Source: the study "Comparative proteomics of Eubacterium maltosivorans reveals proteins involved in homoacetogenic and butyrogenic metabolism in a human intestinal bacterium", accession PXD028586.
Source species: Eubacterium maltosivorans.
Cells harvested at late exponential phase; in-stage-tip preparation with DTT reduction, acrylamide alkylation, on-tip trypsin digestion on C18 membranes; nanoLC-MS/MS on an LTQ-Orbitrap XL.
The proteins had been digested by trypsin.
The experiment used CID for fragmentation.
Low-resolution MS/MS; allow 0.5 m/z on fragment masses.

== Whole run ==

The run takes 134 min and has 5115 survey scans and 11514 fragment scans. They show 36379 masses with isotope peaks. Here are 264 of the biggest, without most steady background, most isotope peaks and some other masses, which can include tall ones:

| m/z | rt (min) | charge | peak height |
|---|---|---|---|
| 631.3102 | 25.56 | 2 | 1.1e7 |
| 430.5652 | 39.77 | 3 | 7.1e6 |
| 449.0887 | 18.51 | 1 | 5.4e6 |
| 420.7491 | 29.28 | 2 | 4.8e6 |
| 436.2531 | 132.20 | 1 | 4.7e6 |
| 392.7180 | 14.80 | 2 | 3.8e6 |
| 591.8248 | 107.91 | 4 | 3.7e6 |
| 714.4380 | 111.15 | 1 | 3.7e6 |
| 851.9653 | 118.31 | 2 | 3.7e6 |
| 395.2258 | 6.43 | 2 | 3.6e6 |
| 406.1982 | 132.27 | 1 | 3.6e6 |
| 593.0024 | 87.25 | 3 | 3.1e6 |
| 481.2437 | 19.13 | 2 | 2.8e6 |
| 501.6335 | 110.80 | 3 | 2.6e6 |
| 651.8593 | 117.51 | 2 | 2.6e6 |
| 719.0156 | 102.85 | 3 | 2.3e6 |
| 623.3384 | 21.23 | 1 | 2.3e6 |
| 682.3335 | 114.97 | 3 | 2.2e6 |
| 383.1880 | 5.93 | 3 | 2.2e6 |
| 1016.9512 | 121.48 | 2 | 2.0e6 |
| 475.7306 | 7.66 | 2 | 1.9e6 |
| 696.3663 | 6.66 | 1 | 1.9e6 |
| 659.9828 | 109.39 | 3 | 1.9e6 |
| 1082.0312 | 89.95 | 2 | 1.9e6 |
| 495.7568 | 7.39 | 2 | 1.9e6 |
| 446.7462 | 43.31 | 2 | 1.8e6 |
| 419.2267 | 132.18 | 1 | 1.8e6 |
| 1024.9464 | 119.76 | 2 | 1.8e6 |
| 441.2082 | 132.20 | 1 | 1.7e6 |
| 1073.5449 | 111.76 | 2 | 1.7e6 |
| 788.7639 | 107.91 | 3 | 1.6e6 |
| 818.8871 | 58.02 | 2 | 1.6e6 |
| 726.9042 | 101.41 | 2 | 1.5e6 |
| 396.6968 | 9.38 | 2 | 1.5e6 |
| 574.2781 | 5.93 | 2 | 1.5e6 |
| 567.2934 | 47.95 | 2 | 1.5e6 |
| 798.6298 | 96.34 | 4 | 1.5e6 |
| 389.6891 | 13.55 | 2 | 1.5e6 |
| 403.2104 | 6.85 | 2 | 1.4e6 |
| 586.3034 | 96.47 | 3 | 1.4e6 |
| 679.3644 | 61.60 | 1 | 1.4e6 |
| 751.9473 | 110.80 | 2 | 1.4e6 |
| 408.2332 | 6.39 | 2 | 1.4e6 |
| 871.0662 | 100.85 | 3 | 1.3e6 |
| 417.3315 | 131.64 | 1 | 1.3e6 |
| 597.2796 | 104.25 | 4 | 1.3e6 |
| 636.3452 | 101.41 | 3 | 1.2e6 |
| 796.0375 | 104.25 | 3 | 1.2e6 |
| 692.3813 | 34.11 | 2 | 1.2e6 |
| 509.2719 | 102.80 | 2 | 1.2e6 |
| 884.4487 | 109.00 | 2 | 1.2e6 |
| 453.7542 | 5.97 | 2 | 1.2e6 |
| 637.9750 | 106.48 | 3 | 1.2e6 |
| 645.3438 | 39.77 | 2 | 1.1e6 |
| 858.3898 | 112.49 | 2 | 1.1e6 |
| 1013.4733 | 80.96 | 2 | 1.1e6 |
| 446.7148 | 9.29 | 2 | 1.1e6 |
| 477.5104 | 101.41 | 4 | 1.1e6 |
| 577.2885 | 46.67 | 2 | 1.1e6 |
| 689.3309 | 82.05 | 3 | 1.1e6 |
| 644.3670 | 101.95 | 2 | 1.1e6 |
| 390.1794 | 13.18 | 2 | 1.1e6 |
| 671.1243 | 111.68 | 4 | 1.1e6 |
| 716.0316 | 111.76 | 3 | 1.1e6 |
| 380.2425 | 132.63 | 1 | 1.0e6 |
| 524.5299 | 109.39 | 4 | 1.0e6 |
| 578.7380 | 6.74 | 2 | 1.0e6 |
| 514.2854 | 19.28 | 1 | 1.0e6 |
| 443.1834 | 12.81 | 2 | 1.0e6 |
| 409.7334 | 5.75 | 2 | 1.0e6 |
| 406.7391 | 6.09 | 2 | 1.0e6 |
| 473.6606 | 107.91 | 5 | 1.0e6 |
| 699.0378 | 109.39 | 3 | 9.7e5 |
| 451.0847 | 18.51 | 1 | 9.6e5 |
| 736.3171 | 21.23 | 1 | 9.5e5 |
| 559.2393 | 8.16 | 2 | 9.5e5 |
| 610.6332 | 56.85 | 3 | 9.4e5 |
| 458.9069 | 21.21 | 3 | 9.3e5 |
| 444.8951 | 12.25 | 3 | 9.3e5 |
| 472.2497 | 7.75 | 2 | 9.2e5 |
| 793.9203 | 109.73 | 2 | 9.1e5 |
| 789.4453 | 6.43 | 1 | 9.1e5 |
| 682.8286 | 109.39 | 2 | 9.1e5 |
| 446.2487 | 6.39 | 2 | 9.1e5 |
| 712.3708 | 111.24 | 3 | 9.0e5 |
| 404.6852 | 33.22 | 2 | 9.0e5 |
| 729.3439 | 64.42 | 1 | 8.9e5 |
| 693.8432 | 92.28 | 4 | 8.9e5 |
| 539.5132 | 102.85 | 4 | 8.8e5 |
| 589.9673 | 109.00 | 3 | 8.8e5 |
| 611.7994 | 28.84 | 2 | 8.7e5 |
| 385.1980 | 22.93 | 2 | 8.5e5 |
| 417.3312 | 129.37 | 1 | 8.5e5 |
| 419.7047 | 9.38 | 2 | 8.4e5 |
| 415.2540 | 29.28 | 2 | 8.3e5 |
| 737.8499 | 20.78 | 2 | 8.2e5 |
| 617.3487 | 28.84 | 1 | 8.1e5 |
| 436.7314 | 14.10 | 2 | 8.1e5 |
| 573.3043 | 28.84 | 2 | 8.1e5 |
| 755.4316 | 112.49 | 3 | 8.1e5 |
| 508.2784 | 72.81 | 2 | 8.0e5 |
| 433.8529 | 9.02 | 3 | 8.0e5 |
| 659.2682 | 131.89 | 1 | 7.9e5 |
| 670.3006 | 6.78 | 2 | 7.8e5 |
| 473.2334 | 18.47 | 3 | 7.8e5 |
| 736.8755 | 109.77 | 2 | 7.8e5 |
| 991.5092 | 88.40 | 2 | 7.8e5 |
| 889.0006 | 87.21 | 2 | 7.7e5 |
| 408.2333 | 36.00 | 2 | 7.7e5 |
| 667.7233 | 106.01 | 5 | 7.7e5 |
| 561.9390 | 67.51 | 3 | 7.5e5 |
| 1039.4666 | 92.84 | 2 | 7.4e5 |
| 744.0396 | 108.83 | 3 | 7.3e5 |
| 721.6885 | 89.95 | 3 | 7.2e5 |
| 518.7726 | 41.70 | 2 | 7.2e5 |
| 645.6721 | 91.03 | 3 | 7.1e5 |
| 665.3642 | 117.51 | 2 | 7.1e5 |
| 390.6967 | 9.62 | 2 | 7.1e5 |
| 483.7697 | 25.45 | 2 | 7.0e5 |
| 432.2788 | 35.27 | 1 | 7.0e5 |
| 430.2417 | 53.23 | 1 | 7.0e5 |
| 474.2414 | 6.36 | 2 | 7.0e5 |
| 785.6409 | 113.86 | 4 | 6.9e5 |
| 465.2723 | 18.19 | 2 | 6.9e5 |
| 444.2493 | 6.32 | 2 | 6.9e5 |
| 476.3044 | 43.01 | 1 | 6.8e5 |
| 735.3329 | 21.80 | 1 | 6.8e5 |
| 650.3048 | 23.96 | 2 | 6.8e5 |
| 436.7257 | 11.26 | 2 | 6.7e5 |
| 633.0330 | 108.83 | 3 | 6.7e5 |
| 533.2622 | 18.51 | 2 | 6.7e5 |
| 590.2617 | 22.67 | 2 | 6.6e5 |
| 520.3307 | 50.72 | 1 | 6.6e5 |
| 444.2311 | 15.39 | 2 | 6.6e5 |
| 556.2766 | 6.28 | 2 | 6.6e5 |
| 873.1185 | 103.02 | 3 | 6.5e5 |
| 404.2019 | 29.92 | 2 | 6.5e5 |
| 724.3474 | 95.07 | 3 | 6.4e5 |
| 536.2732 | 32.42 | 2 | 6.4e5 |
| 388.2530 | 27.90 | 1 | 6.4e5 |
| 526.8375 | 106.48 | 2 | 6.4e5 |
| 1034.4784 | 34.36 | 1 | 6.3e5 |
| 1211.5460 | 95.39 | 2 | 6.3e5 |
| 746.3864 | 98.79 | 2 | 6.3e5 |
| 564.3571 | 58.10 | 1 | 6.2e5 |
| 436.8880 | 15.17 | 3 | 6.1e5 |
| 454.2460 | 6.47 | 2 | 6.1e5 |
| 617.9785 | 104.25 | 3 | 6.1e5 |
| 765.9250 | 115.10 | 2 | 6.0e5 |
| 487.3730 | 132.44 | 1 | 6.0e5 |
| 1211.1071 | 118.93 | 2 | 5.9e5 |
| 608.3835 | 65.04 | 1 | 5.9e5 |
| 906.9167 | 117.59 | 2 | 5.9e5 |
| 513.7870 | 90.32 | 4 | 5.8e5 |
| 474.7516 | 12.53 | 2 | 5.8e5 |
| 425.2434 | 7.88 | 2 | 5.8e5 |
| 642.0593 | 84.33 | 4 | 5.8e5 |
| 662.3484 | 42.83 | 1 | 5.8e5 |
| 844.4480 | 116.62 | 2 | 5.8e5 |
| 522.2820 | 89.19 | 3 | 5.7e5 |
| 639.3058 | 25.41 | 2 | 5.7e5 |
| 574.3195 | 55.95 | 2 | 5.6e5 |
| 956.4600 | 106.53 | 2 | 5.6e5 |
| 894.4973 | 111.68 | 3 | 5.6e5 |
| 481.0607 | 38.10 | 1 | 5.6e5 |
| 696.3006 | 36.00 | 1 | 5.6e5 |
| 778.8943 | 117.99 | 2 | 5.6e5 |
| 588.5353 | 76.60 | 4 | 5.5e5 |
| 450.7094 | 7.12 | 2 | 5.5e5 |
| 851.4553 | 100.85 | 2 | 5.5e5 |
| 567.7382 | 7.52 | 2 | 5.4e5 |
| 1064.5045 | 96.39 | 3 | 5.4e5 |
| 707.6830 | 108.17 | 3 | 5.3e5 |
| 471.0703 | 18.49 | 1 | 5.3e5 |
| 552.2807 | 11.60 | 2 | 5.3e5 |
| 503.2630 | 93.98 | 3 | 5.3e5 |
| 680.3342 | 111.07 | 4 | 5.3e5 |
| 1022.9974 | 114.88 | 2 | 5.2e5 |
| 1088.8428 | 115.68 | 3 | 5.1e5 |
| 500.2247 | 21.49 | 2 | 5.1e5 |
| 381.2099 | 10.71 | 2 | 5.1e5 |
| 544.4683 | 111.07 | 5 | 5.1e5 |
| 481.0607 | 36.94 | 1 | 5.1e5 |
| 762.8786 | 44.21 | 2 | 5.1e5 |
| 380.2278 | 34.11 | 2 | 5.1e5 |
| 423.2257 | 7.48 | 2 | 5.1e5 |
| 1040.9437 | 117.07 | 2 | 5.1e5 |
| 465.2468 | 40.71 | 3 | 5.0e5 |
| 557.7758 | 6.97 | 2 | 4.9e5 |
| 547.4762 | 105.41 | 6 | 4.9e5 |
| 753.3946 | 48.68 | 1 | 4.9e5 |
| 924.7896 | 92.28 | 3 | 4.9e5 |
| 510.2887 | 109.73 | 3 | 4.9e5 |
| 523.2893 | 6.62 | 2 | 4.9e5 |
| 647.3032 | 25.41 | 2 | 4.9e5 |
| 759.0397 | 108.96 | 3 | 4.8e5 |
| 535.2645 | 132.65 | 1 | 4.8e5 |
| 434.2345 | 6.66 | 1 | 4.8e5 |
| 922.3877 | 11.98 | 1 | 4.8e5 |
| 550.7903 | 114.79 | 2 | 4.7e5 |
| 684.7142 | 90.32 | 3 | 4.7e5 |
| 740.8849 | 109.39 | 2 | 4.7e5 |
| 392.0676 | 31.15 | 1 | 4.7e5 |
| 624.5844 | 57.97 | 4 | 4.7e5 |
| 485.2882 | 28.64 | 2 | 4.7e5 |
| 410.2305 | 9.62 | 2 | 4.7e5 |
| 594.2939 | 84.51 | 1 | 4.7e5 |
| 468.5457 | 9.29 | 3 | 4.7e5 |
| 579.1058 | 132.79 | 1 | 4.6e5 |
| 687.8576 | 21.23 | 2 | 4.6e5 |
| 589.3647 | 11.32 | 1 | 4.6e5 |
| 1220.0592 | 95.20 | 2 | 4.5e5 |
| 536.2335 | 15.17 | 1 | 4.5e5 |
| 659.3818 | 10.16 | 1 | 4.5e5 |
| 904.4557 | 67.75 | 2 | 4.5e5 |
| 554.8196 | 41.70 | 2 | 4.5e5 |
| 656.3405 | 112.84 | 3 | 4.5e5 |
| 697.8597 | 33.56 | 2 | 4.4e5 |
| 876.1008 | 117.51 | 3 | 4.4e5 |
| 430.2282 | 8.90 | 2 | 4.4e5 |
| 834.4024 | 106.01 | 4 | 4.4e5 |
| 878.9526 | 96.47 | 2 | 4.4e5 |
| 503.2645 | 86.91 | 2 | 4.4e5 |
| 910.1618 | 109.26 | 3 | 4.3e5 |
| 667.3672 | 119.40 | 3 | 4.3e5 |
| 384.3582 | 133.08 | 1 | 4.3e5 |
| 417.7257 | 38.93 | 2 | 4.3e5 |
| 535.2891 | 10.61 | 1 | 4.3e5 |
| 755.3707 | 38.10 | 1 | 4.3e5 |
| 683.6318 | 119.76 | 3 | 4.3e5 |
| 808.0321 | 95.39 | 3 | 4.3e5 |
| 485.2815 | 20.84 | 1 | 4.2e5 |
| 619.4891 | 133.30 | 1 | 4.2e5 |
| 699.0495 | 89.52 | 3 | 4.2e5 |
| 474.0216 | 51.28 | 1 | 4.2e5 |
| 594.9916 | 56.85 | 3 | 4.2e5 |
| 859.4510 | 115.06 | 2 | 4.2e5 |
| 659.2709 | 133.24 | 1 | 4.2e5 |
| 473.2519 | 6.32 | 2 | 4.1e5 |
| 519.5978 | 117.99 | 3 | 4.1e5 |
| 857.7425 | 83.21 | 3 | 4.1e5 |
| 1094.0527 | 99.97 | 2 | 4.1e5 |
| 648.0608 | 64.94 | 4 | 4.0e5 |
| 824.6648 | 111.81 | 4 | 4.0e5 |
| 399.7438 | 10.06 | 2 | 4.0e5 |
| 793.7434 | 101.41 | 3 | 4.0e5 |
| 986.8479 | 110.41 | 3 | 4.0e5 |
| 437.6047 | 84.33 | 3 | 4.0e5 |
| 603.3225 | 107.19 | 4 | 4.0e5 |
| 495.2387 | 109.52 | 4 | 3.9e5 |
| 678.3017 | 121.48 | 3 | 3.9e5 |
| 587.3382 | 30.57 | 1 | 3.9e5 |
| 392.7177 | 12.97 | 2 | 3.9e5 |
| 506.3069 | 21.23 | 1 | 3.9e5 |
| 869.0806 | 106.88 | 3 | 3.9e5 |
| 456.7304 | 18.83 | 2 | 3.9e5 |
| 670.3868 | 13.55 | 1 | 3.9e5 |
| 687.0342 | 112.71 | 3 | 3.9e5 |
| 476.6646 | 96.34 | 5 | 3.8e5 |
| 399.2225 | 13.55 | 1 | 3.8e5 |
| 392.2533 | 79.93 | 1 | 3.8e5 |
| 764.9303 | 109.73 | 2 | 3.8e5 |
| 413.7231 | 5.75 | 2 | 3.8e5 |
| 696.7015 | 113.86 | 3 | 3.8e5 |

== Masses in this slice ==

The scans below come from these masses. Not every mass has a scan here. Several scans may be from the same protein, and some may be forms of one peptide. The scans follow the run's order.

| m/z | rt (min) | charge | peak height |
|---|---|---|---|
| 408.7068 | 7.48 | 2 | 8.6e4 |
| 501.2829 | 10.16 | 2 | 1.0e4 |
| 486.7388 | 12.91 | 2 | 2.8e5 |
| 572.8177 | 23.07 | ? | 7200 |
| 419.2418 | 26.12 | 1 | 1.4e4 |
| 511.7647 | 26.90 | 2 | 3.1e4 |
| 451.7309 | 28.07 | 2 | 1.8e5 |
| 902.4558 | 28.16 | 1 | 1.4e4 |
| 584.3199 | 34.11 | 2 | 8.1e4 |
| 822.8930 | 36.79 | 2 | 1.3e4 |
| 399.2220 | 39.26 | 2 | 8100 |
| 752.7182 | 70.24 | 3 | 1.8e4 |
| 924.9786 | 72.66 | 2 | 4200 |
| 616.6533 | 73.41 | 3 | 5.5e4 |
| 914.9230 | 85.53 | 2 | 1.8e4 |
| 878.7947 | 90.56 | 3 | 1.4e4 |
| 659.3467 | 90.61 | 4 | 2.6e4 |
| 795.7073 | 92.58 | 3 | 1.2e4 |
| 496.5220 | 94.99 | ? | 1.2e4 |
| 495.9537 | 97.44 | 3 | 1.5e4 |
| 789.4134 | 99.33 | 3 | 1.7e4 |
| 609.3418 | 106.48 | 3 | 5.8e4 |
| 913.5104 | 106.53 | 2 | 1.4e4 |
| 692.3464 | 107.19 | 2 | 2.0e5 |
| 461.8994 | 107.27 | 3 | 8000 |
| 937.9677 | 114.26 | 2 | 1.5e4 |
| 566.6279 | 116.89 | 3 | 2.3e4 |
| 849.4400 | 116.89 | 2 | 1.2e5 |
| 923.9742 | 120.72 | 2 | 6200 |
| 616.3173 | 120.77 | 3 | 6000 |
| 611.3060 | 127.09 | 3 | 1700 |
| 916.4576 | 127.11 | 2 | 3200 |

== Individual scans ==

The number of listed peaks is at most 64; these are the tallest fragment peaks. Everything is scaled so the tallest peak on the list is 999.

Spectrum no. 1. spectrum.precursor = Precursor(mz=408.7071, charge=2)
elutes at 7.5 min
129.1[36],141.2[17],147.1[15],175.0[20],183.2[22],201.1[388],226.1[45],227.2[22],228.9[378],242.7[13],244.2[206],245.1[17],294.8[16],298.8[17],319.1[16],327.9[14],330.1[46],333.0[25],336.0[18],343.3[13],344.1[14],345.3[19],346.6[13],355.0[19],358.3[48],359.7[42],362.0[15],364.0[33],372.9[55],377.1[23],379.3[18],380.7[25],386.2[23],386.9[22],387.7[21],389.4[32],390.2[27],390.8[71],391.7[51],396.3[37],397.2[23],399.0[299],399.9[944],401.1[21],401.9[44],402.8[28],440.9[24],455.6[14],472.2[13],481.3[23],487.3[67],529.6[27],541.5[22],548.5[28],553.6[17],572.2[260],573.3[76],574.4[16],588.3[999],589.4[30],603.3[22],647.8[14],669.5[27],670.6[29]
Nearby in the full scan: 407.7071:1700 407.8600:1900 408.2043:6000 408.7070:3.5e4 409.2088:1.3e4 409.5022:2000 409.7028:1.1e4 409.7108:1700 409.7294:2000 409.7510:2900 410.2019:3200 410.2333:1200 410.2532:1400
Peaks accounted for:
244.2 y2 +PK
358.3 y3 +N
487.3 y4 +E
588.3 y5 +T
573.3 b5
201.1 a2
399.9 p-H2O 2+
574.4 b5 iso1
589.4 y5 iso1
Rank 1: DITENPK
Match confidence: moderate, 75%
From: Lipoprotein (CPZ25_017665, A0A4P9CBQ6), if the peptide is right

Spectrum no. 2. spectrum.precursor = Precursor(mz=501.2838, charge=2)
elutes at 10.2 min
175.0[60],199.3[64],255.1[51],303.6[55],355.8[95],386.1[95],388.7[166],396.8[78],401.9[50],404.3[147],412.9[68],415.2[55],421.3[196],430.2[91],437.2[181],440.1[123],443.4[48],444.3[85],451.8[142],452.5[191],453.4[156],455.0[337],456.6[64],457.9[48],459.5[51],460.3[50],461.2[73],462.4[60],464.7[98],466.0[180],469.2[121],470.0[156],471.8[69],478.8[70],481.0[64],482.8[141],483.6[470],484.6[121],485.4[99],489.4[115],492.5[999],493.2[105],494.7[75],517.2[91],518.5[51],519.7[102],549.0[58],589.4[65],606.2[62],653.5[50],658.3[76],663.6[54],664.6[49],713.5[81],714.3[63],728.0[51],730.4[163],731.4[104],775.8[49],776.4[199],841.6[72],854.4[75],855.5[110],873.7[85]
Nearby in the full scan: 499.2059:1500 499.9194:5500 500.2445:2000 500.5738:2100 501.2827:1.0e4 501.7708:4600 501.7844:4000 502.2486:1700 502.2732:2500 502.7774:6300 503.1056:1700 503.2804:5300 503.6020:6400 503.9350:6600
Peaks accounted for:
404.3 y3 +KEK
517.2 y4 +L
730.4 y6 +NV
430.2 y7 2+ +E
466.0 y8 2+ +A
386.1 b4
855.5 b8
713.5 y6-NH3
841.6 y7-H2O
492.5 p-H2O 2+
Rank 1: AAENVLKEK
Match confidence: very strong, 99%
From: Lipoprotein (CPZ25_017665, A0A4P9CBQ6)

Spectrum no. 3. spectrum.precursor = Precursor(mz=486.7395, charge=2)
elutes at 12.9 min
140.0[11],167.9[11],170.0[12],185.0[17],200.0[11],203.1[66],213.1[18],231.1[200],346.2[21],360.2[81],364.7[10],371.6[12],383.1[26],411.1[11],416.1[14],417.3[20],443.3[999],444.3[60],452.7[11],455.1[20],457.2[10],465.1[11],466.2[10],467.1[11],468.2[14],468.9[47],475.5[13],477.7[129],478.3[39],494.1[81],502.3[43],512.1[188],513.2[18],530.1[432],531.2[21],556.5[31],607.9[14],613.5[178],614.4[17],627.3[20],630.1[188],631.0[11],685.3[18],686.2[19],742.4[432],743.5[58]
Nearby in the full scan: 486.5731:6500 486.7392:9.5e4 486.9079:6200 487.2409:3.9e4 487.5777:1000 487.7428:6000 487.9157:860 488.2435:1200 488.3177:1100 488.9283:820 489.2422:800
Peaks accounted for:
346.2 y3 +GNR
443.3 y4 +P
556.5 y5 +L
613.5 y6 +G
742.4 y7 +E
231.1 b2 +TE
360.2 b3 +E
530.1 b5 +GL
203.1 a2
502.3 a5
477.7 p-H2O 2+
444.3 y4 iso1
531.2 b5 iso1
614.4 y6 iso1
743.5 y7 iso1
Rank 1: TEEGLPGNR
Match confidence: very strong, 99%
From: 2-methylserine hydroxymethyltransferase (mshmt, A0A4P9CBU7)

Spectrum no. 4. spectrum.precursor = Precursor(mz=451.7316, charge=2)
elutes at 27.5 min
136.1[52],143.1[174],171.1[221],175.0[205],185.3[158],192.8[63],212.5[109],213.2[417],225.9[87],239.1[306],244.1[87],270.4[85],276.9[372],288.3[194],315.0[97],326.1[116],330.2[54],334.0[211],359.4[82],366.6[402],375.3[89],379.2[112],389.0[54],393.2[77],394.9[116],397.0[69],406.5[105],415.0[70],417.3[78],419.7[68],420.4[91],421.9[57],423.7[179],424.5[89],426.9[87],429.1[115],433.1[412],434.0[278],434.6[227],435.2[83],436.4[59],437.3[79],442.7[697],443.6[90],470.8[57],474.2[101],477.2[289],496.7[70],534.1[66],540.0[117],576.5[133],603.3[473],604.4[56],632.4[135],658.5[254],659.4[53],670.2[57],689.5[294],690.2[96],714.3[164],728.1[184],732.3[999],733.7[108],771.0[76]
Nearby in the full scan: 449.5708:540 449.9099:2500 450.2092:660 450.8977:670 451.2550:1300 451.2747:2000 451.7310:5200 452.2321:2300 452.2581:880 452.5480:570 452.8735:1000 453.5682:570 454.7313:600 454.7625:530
Peaks accounted for:
175.0 y1 +R
288.3 y2 +I
359.4 y3 +A
474.2 y4 +D
603.3 y5 +E
732.3 y6 +E
366.6 y6 2+
171.1 b2 +GL
429.1 b4 +EE
728.1 b7 +DAI
714.3 y6-H2O
143.1 a2
442.7 p-H2O 2+
604.4 y5 iso1
Rank 1: GLEEDAIR
Match confidence: very strong, 99%
From: 2-methylserine hydroxymethyltransferase (mshmt, A0A4P9CBU7)

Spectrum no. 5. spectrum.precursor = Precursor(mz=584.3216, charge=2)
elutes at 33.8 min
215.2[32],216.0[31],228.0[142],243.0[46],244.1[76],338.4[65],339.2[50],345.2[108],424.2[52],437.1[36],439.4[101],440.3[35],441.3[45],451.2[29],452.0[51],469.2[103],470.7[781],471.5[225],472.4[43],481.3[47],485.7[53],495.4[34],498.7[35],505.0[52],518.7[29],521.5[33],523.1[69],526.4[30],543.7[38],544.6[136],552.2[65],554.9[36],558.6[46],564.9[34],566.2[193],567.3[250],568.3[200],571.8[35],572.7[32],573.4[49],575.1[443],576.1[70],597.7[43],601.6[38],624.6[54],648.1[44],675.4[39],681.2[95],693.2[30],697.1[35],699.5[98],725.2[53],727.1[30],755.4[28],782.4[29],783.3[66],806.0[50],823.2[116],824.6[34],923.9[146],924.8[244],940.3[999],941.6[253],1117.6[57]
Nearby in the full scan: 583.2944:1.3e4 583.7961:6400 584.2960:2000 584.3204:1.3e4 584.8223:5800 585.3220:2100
Peaks accounted for:
244.1 y2 +PK
345.2 y3 +T
940.3 y10
470.7 y10 2+
228.0 b2 +LN
681.2 b7
823.2 b9 +AA
469.2 y5-H2O
575.1 p-H2O 2+
Rank 1: LNPDAGLAATPK
Match confidence: strong, 95%
From: Lipoprotein (CPZ25_017665, A0A4P9CBQ6)

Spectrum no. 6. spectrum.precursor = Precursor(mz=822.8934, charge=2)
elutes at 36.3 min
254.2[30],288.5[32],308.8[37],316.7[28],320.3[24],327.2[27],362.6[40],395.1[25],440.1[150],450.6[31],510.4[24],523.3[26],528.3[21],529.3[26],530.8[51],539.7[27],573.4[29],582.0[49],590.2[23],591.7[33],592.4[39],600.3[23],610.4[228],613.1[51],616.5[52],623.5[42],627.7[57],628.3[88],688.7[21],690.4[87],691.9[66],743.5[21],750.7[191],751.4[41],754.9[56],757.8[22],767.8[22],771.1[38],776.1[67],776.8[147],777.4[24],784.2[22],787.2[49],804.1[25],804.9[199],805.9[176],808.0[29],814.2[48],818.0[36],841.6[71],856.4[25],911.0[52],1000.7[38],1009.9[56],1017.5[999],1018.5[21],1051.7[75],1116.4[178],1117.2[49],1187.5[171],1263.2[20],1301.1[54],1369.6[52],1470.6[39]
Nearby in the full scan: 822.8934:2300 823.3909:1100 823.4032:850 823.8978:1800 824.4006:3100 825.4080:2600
Peaks accounted for:
590.2 y5
1017.5 y9
1116.4 y10 +V
1187.5 y11 +A
529.3 b6
628.3 b7 +V
1470.6 b15
327.2 b4-H2O
440.1 b5-H2O
610.4 b7-H2O
600.3 a7
1018.5 y9 iso1
Rank 1: DGATIAVPNDTTNEAR
Match confidence: strong, 90%
From: Lipoprotein (CPZ25_017665, A0A4P9CBQ6)

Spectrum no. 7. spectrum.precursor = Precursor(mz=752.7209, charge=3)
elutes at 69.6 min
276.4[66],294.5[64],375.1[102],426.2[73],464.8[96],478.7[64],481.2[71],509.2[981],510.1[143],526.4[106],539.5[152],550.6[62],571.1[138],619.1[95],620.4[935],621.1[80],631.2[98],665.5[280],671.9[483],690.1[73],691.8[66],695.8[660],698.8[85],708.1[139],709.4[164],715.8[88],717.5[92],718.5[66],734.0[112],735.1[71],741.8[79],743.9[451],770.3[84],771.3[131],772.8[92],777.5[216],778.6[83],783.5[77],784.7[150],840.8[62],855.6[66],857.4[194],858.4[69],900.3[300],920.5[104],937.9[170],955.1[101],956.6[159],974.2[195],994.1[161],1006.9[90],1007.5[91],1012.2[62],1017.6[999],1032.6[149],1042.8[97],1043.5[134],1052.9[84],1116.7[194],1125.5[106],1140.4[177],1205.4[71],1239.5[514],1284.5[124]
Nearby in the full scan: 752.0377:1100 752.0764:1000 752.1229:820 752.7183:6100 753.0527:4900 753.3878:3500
Relative to scan 6, this peptide measures about 611.37 Da heavier. Shared peaks include scan 6's y9 and y10. Moved by the same mass: scan 6's b7 to 1239.5 (b13 here).
Peaks accounted for:
375.1 y3 +EAR
920.5 y8
1017.6 y9 +P
509.2 y9 2+
1116.7 y10 +V
855.6 b9
956.6 b10 +T
571.1 b12 2+ +IA
1239.5 b13 +V
620.4 b13 2+
783.5 b16 2+ +PND
709.4 b7-H2O
526.4 b11-H2O 2+
1032.6 b21-H2O 2+
Rank 1: ALADLKDGATIAVPNDTTNEAR
Match confidence: strong, 90%
From: Lipoprotein (CPZ25_017665, A0A4P9CBQ6)

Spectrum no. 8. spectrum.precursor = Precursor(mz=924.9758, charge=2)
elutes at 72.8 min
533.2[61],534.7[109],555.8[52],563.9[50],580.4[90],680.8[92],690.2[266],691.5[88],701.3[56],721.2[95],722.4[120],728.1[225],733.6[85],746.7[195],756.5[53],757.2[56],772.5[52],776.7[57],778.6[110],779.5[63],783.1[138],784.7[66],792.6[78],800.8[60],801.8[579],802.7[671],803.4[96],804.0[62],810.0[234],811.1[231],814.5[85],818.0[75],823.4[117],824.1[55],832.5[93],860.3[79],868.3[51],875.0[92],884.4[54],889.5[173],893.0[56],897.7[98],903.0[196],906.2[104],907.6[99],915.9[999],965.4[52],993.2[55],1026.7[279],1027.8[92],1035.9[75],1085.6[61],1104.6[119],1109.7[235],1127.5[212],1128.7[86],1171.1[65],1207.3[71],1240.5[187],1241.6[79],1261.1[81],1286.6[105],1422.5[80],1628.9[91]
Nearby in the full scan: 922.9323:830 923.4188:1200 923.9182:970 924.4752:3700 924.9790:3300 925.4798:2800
Peaks accounted for:
832.5 y7
889.5 y8 +G
1026.7 y9 +H
1127.5 y10 +T
1240.5 y11 +L
746.7 y14 2+ +GGH
722.4 b7
823.4 b8 +T
1104.6 b11 +HGS
814.5 y7-H2O
915.9 p-H2O 2+
1027.8 y9 iso1
1128.7 y10 iso1
1241.6 y11 iso1
Rank 1: LDQ[+0.9840]GGHLTHGSPVNFLR
Match confidence: moderate, 65%
Alternatives: LDQGGHLTHGSPVNFLR selected as M+1, very weak, 20%
From: 2-methylserine hydroxymethyltransferase (mshmt, A0A4P9CBU7)

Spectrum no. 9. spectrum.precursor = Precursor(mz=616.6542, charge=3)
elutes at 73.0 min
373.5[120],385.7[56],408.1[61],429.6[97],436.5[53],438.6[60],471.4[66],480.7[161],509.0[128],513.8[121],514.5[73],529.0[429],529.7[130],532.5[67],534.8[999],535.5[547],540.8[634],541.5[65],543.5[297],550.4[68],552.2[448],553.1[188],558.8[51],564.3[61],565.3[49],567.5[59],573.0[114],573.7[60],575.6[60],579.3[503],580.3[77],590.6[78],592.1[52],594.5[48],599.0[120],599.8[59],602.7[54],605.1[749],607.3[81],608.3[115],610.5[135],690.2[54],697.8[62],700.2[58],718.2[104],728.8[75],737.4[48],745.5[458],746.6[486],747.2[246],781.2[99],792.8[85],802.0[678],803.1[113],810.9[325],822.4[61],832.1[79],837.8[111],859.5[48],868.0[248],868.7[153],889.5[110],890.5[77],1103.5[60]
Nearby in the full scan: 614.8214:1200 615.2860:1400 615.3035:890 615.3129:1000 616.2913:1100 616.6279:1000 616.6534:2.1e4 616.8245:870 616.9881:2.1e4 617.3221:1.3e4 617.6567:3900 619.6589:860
Peaks accounted for:
745.5 y6
373.5 y6 2+
889.5 y8 +GS
513.8 y9 2+ +H
564.3 y10 2+ +T
718.2 y13 2+ +GHL
746.6 y14 2+ +G
810.9 y15 2+ +Q
540.8 y15 3+
868.0 y16 2+ +D
579.3 y16 3+
608.3 b6
822.4 b8 +LT
480.7 b9 2+ +H
509.0 b10 2+ +G
1103.5 b11 +S
552.2 b11 2+
781.2 b15 2+
837.8 b16 2+ +L
543.5 b11-H2O 2+
890.5 y8 iso1
Rank 1: LDQGGHLTHGSPVNFLR
Match confidence: very strong, 99%
From: 2-methylserine hydroxymethyltransferase (mshmt, A0A4P9CBU7)

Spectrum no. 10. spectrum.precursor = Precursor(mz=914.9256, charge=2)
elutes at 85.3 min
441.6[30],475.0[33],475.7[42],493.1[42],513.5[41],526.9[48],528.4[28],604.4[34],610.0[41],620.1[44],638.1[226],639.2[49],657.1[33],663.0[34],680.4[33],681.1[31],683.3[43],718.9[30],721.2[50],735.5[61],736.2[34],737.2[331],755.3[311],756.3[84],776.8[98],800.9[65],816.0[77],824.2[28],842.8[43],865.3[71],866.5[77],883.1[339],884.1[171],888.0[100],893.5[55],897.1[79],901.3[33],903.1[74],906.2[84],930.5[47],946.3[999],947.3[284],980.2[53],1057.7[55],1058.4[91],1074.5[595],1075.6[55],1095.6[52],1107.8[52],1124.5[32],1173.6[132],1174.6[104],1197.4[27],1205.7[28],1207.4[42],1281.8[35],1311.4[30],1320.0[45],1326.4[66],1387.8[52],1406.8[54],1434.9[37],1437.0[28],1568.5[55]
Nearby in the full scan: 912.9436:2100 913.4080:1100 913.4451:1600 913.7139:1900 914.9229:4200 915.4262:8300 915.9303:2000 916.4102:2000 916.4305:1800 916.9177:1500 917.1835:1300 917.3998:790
Peaks accounted for:
604.4 y5
946.3 y8 +PNM
1074.5 y9 +Q
1173.6 y10 +V
776.8 y13 2+ +TDY
493.1 b4
755.3 b6 +YV
883.1 b7 +Q
980.2 b8 +P
1326.4 b11 +NMT
1568.5 b13 +LE
475.0 b4-H2O
638.1 b5-H2O
737.2 b6-H2O
865.3 b7-H2O
1207.4 b10-H2O
1197.4 a10
639.2 b5-H2O iso1
756.3 b6 iso1
884.1 b7 iso1
947.3 y8 iso1
1075.6 y9 iso1
1174.6 y10 iso1
Rank 1: EFTDYVQPNMTLENK
Match confidence: very strong, 99%
From: Lipoprotein (CPZ25_017665, A0A4P9CBQ6)

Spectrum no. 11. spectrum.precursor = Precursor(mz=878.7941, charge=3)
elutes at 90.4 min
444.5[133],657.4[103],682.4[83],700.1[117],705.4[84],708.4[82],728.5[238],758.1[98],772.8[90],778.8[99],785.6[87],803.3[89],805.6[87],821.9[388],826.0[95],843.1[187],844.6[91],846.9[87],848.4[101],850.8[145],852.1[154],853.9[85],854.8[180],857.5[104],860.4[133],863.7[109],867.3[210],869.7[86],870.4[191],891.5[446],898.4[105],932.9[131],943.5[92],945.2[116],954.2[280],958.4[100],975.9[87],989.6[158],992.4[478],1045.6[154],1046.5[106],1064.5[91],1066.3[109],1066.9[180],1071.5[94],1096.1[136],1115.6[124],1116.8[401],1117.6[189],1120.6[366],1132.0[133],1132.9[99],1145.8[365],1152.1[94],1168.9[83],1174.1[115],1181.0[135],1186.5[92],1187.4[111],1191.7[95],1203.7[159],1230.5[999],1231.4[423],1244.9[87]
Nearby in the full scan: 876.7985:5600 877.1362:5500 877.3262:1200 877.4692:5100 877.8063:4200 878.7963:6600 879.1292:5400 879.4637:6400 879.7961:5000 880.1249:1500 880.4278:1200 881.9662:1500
Peaks accounted for:
657.4 y6
728.5 y7 +A
891.5 y8 +Y
992.4 y9 +T
1120.6 y10 +Q
1191.7 y11 +A
1132.0 y21 2+
943.5 b9
1071.5 b10 +K
1186.5 b11 +D
758.1 b15 2+
821.9 b16 2+ +Q
954.2 b18 2+ +TY
989.6 b19 2+ +A
1096.1 b21 2+ +NV
1145.8 b22 2+ +V
1230.5 b24 2+ +AV
Rank 1: VSDALAKEEKDSVAAQTYANVVAVR
Match confidence: very strong, 99%
From: Lipoprotein (CPZ25_017665, A0A4P9CBQ6)

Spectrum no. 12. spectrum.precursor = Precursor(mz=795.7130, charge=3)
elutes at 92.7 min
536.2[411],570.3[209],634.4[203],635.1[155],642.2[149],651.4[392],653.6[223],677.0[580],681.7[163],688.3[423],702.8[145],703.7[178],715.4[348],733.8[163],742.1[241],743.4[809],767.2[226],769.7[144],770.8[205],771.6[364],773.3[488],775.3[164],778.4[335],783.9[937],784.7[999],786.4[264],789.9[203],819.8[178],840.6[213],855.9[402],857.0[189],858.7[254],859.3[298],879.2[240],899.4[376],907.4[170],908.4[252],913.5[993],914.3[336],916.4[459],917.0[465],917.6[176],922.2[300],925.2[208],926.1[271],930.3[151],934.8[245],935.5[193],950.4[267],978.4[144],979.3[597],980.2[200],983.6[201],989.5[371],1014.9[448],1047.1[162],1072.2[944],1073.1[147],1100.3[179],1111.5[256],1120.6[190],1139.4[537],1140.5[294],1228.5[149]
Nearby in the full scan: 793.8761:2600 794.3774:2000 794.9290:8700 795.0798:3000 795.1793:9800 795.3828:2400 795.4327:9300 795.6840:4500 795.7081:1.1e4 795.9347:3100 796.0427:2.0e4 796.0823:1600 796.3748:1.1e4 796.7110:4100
Peaks accounted for:
536.2 y4
651.4 y5 +D
879.2 y7 +LD
1139.4 y9 +PY
570.3 y9 2+
634.4 y10 2+ +K
702.8 y11 2+ +H
767.2 y12 2+ +Q
840.6 y13 2+ +F
922.2 y14 2+ +Y
979.3 y15 2+ +N
1014.9 y16 2+ +A
1072.2 y17 2+ +D
925.2 b15 2+
789.9 p-H2O 3+
1140.5 y9 iso1
Rank 1: ELDANYFQHKPYLDDFNQK
Match confidence: very strong, 99%
From: Lipoprotein (CPZ25_017665, A0A4P9CBQ6)

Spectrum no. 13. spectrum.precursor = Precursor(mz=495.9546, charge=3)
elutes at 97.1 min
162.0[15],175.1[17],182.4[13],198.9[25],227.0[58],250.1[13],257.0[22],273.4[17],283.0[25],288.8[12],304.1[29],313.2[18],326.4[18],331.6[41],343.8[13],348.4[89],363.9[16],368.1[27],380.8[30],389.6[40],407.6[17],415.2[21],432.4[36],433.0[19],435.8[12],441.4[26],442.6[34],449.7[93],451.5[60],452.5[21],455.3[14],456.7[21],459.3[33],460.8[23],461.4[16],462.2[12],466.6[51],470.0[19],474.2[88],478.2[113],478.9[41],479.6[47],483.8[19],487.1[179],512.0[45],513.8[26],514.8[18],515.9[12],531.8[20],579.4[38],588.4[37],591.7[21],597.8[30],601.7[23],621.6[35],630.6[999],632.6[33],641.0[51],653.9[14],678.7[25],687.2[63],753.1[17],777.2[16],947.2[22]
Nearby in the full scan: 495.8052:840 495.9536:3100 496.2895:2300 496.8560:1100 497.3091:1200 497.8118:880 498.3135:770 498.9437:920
Peaks accounted for:
304.1 y2 +ER
588.4 y5 +VKG
478.9 y8 2+ +IRV
630.6 y10 2+ +C[+71.0371]E
449.7 b7 2+
Rank 1: KPC[+71.0371]EIRVVKGER selected as M+1
Match confidence: weak, 60%
Alternatives: ILGEGDLEKALTVK, very weak, 20%
From: D-alanine--D-alanine ligase (ddl, A0A4P9CAF5), if the peptide is right

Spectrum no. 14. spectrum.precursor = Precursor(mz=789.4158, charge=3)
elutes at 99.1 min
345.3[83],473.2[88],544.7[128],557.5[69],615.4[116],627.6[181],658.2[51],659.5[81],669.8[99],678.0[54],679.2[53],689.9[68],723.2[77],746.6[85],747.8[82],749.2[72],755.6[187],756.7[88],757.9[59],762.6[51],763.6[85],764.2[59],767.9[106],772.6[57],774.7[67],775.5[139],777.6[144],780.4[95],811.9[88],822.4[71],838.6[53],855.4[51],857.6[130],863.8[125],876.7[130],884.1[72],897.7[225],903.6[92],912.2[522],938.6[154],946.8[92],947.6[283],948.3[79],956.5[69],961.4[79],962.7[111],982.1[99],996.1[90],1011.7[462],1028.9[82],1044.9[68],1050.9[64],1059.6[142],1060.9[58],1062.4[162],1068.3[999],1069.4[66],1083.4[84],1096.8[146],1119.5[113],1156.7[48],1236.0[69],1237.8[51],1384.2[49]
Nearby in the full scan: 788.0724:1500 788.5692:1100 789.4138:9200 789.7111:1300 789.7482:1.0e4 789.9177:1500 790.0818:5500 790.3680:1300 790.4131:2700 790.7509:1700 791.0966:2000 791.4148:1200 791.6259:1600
Peaks accounted for:
345.3 y3 +LGR
473.2 y4 +Q
615.4 y6 +AA
857.6 y8 +LE
897.7 y16 2+
755.6 b13 2+
811.9 b14 2+ +L
876.7 b15 2+ +E
912.2 b16 2+ +A
947.6 b17 2+ +A
1011.7 b18 2+ +Q
1068.3 b19 2+ +L
1096.8 b20 2+ +G
780.4 b7-H2O
746.6 b13-H2O 2+
938.6 b17-H2O 2+
Rank 1: DITENPKNLNIQELEAAQLGR
Match confidence: very strong, 99%
From: Lipoprotein (CPZ25_017665, A0A4P9CBQ6)

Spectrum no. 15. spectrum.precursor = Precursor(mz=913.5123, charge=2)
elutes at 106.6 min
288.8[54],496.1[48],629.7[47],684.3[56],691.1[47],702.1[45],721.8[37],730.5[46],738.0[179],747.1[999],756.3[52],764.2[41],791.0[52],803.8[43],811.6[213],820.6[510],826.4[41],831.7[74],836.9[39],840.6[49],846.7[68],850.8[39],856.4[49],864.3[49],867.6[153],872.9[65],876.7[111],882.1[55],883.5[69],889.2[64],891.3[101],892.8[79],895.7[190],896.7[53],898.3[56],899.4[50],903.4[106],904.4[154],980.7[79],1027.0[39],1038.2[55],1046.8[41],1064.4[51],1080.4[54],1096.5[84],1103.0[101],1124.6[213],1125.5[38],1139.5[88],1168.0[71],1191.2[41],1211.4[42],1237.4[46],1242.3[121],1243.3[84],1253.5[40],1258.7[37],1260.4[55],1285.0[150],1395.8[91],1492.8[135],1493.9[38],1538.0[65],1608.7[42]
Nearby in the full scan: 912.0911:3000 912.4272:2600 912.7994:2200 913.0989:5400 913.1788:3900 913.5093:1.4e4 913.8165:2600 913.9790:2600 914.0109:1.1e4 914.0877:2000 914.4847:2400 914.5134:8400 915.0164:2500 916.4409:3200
Peaks accounted for:
730.5 y7
867.6 y8 +H
980.7 y9 +I
1124.6 y11 +GS
1395.8 y14 +GTL
1492.8 y15 +P
747.1 y15 2+
820.6 y16 2+ +F
1096.5 b11
1538.0 b15
738.0 y15-H2O 2+
811.6 y16-H2O 2+
684.3 b7-H2O
904.4 p-H2O 2+
1125.5 y11 iso1
1493.9 y15 iso1
Rank 1: SVFPGTLGSIHLNTIAAK
Match confidence: very strong, 99%
From: 2-methylserine hydroxymethyltransferase (mshmt, A0A4P9CBU7)

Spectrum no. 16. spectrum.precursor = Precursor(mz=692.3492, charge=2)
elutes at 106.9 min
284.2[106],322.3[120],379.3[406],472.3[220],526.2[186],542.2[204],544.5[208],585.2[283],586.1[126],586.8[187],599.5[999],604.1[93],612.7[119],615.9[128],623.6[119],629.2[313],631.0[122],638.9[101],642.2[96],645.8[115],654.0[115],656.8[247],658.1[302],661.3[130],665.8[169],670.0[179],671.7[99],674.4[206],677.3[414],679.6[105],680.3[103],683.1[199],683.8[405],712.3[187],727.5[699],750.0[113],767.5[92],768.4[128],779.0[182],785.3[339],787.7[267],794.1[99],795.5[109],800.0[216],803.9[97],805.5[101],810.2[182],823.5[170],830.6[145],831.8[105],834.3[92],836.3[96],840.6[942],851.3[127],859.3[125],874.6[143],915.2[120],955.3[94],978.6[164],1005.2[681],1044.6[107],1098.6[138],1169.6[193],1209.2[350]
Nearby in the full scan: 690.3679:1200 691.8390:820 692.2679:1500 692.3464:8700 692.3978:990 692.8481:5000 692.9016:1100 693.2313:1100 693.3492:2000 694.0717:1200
Peaks accounted for:
322.3 y2 +FR
379.3 y3 +G
542.2 y4 +Y
599.5 y5 +G
727.5 y6 +Q
840.6 y7 +L
1098.6 y9 +EE
1169.6 y10 +A
785.3 b7
823.5 y7-NH3
526.2 b5-H2O
767.5 b7-H2O
768.4 b7-NH3
1044.6 b10-H2O
Rank 1: TLAEELQGYGFR
Match confidence: very strong, 99%
From: 2-methylserine hydroxymethyltransferase (mshmt, A0A4P9CBU7)

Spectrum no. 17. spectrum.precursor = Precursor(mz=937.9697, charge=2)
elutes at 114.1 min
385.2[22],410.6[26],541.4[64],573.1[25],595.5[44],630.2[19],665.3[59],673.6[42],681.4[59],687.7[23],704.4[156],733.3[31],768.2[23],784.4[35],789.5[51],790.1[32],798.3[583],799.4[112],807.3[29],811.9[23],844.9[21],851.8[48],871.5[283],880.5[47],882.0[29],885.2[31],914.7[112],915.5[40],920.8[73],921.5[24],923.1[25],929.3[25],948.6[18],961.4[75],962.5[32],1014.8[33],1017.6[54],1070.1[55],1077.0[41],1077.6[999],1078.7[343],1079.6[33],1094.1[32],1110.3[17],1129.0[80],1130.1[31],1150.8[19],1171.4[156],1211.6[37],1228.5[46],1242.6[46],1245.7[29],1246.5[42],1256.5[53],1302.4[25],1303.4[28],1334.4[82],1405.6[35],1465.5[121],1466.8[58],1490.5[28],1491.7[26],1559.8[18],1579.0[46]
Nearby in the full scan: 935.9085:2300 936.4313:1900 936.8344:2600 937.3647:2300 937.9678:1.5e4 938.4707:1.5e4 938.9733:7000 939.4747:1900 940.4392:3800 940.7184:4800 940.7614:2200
Peaks accounted for:
573.1 y4
630.2 y5 +G
798.3 y7 +PA
961.4 y8 +Y
1171.4 y10 +PL
1334.4 y11 +Y
1490.5 y12 +R
789.5 y13 2+ +S
385.2 b4
541.4 b5 +R
704.4 b6 +Y
914.7 b8 +PL
1077.6 b9 +Y
1245.7 b11 +PA
1465.5 b13 +GY
871.5 b15 2+ +FE
784.4 b7-NH3
1228.5 b11-NH3
799.4 y7 iso1
915.5 b8 iso1
962.5 y8 iso1
1078.7 b9 iso1
1491.7 y12 iso1
Rank 1: ALISRYPLYPAGYFED
Match confidence: very strong, 99%
From: 2-methylserine hydroxymethyltransferase (mshmt, A0A4P9CBU7)

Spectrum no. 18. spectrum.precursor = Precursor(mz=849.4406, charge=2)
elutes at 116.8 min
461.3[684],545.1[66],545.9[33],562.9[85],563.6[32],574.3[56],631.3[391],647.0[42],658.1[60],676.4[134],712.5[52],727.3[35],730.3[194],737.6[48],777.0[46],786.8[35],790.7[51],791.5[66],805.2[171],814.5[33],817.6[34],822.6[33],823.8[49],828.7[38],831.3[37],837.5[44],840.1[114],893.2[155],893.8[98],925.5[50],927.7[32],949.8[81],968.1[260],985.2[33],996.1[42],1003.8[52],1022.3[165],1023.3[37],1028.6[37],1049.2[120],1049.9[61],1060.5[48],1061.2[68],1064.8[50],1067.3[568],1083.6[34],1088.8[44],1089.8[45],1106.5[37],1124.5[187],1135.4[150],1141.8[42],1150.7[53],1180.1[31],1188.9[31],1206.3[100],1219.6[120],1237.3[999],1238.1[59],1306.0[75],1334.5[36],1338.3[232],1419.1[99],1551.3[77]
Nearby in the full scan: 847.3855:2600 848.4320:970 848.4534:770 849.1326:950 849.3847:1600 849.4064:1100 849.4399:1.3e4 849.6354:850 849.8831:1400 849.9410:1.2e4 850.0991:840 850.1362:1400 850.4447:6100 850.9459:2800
Peaks accounted for:
461.3 y4
574.3 y5 +I
631.3 y6 +G
730.3 y7 +V
893.2 y8 +Y
1022.3 y9 +E
1135.4 y10 +L
1206.3 y11 +A
1334.5 y12 +Q
562.9 b5
676.4 b6 +L
805.2 b7 +E
968.1 b8 +Y
1067.3 b9 +V
1124.5 b10 +G
1237.3 b11 +I
1338.3 b12 +T
545.1 b5-H2O
658.1 b6-H2O
1049.2 b9-H2O
840.1 p-H2O 2+
1023.3 y9 iso1
1238.1 b11 iso1
Rank 1: SFEQALEYVGITVNK
Match confidence: very strong, 99%
From: 2-methylserine hydroxymethyltransferase (mshmt, A0A4P9CBU7)

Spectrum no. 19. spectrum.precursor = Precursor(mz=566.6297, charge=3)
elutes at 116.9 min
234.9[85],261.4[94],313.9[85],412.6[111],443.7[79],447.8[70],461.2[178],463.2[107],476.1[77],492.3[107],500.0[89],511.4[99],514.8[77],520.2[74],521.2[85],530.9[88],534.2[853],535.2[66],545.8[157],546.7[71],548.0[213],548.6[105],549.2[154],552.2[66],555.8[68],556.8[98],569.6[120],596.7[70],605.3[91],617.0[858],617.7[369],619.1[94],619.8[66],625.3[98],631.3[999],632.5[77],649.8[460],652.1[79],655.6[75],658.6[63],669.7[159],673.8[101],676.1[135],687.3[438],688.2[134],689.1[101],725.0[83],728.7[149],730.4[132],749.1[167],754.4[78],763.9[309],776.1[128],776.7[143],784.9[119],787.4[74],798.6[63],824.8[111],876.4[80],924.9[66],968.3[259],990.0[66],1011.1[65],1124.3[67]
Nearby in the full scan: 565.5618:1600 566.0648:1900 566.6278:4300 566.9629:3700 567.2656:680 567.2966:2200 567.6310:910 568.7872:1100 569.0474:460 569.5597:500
The same neutral mass as scan 18, in a different charge state and at about the same time. Recurring here: that scan's b6, b8, b10, y4, y6 and y7.
Peaks accounted for:
461.2 y4
631.3 y6 +GI
730.4 y7 +V
234.9 b2 +SF
492.3 b4 +EQ
676.1 b6 +AL
968.3 b8 +EY
534.2 b9 2+ +V
1124.3 b10 +G
619.1 b11 2+ +I
669.7 b12 2+ +T
776.7 b14 2+ +VN
787.4 b7-H2O
632.5 y6 iso1
Rank 1: SFEQALEYVGITVNK
Match confidence: very strong, 99%
From: 2-methylserine hydroxymethyltransferase (mshmt, A0A4P9CBU7)

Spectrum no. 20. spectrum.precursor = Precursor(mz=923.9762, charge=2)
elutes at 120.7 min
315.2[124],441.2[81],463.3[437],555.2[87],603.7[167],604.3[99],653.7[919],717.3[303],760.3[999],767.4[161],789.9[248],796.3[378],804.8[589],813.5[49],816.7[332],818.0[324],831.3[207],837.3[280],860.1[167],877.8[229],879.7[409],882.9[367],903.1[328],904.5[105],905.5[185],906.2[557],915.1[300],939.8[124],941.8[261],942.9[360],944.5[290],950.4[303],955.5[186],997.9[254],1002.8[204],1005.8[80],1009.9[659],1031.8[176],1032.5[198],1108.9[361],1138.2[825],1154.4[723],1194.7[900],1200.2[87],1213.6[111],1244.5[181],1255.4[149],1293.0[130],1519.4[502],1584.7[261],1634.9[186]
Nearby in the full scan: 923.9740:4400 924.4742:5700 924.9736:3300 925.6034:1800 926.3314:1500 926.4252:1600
Peaks accounted for:
603.7 y5
831.3 y7 +VE
944.5 y8 +I
1031.8 y9 +S
1194.7 y10 +Y
760.3 y13 2+ +PEV
1634.9 y14 +D
818.0 y14 2+
653.7 b6
816.7 b7 +Y
1244.5 b11
813.5 y7-H2O
915.1 p-H2O 2+
Rank 1: VLDPEVYSIVEAELDR
Match confidence: strong, 90%
From: 2-methylserine hydroxymethyltransferase (mshmt, A0A4P9CBU7)

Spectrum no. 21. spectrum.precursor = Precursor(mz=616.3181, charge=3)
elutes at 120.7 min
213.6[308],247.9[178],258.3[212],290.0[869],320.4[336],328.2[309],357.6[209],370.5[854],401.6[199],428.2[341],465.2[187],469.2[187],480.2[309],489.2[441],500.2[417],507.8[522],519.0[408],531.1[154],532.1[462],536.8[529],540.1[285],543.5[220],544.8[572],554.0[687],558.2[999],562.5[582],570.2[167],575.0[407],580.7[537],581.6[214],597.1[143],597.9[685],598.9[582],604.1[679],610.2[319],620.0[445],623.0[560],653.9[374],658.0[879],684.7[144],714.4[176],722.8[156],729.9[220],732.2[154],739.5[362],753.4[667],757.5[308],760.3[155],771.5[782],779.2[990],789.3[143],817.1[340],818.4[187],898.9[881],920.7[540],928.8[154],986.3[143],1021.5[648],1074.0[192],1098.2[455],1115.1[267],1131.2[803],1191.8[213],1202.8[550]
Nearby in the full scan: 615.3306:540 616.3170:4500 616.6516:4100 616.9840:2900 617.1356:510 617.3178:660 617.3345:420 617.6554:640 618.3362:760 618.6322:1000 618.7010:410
Peaks accounted for:
290.0 y2 +DR
532.1 y4 +EL
732.2 y6 +EA
597.9 y10 2+
760.3 y13 2+ +PEV
328.2 b3 +VLD
554.0 b5 +PE
558.2 b10 2+
623.0 b11 2+ +E
722.8 b13 2+ +AE
779.2 b14 2+ +L
610.2 p-H2O 3+
Rank 1: VLDPEVYSIVEAELDR
Match confidence: strong, 90%
From: 2-methylserine hydroxymethyltransferase (mshmt, A0A4P9CBU7)

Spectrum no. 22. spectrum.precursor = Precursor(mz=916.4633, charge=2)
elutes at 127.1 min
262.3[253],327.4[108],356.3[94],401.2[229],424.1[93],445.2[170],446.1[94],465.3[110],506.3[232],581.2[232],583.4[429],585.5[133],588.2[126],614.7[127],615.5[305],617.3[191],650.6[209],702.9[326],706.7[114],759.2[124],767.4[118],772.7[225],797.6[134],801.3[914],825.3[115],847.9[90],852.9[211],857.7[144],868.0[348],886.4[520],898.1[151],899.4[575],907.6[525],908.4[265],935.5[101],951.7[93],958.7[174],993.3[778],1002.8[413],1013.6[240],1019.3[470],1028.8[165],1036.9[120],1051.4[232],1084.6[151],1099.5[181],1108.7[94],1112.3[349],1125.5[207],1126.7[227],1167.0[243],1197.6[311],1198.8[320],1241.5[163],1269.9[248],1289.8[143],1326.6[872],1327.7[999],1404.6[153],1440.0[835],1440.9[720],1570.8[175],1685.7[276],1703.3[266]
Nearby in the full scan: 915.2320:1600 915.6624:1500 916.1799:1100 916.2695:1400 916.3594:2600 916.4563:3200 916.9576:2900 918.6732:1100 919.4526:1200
Peaks accounted for:
262.3 y2 +DK
506.3 y4 +IM
767.4 y13 2+
615.5 b6
1013.6 b9 +IRE
1126.7 b10 +I
1197.6 b11 +A
1326.6 b12 +E
1440.0 b13 +I
1570.8 b14 +M
1685.7 b15 +D
617.3 y5-H2O
1108.7 b10-H2O
401.2 a4
907.6 p-H2O 2+
1440.9 b13 iso1
Rank 1: GLEEDAIREIAEIMDK
Match confidence: very strong, 98%
From: 2-methylserine hydroxymethyltransferase (mshmt, A0A4P9CBU7)

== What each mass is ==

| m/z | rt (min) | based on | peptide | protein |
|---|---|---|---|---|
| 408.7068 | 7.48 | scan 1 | DITENPK (uncertain) | Lipoprotein (A0A4P9CBQ6), if the peptide is right |
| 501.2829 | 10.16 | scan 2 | AAENVLKEK | Lipoprotein (A0A4P9CBQ6) |
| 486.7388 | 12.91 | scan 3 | TEEGLPGNR | mshmt |
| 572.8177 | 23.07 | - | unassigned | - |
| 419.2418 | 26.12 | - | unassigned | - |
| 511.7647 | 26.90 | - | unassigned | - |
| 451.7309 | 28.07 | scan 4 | GLEEDAIR | mshmt |
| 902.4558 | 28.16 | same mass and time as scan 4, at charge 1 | GLEEDAIR | mshmt |
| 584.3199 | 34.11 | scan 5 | LNPDAGLAATPK | Lipoprotein (A0A4P9CBQ6) |
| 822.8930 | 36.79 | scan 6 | DGATIAVPNDTTNEAR | Lipoprotein (A0A4P9CBQ6) |
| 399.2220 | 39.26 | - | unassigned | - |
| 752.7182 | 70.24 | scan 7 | ALADLKDGATIAVPNDTTNEAR | Lipoprotein (A0A4P9CBQ6) |
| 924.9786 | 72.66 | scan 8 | LDQ[+0.9840]GGHLTHGSPVNFLR (uncertain) | mshmt |
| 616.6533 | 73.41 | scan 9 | LDQGGHLTHGSPVNFLR | mshmt |
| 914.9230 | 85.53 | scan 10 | EFTDYVQPNMTLENK | Lipoprotein (A0A4P9CBQ6) |
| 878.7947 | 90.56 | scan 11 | VSDALAKEEKDSVAAQTYANVVAVR | Lipoprotein (A0A4P9CBQ6) |
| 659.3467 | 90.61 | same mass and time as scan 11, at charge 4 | VSDALAKEEKDSVAAQTYANVVAVR | Lipoprotein (A0A4P9CBQ6) |
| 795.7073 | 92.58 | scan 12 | ELDANYFQHKPYLDDFNQK | Lipoprotein (A0A4P9CBQ6) |
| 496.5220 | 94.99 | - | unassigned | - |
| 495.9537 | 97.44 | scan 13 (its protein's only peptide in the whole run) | KPC[+71.0371]EIRVVKGER selected as M+1 (uncertain) | ddl, if the peptide is right (rests on one peptide) |
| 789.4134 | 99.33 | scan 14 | DITENPKNLNIQELEAAQLGR | Lipoprotein (A0A4P9CBQ6) |
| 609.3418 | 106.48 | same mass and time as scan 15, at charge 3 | SVFPGTLGSIHLNTIAAK | mshmt |
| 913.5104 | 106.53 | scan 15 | SVFPGTLGSIHLNTIAAK | mshmt |
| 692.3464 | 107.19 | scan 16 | TLAEELQGYGFR | mshmt |
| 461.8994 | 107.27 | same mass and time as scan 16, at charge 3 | TLAEELQGYGFR | mshmt |
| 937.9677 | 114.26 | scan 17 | ALISRYPLYPAGYFED | mshmt |
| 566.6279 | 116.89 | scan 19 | SFEQALEYVGITVNK | mshmt |
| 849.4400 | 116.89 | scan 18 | SFEQALEYVGITVNK | mshmt |
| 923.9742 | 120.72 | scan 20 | VLDPEVYSIVEAELDR | mshmt |
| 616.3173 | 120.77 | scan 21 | VLDPEVYSIVEAELDR | mshmt |
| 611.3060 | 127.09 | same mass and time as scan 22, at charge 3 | GLEEDAIREIAEIMDK | mshmt |
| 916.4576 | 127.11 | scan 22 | GLEEDAIREIAEIMDK | mshmt |

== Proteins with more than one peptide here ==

- Scans 2, 5, 6, 7, 10, 11, 12 and 14: 8 peptides of Lipoprotein (CPZ25_017665, A0A4P9CBQ6). These scans cover residues 54-62, 70-103, 128-149, 162-194 and 216-240 of its 277 residues. Scan 1 may belong here too.
- Scans 3, 4, 8, 9, 15, 16, 17, 18, 19, 20, 21 and 22: 9 peptides of 2-methylserine hydroxymethyltransferase (mshmt, A0A4P9CBU7). These scans cover residues 7-22, 52-60, 118-134, 250-267, 292-303, 327-341, 368-383 and 403-418 of its 418 residues.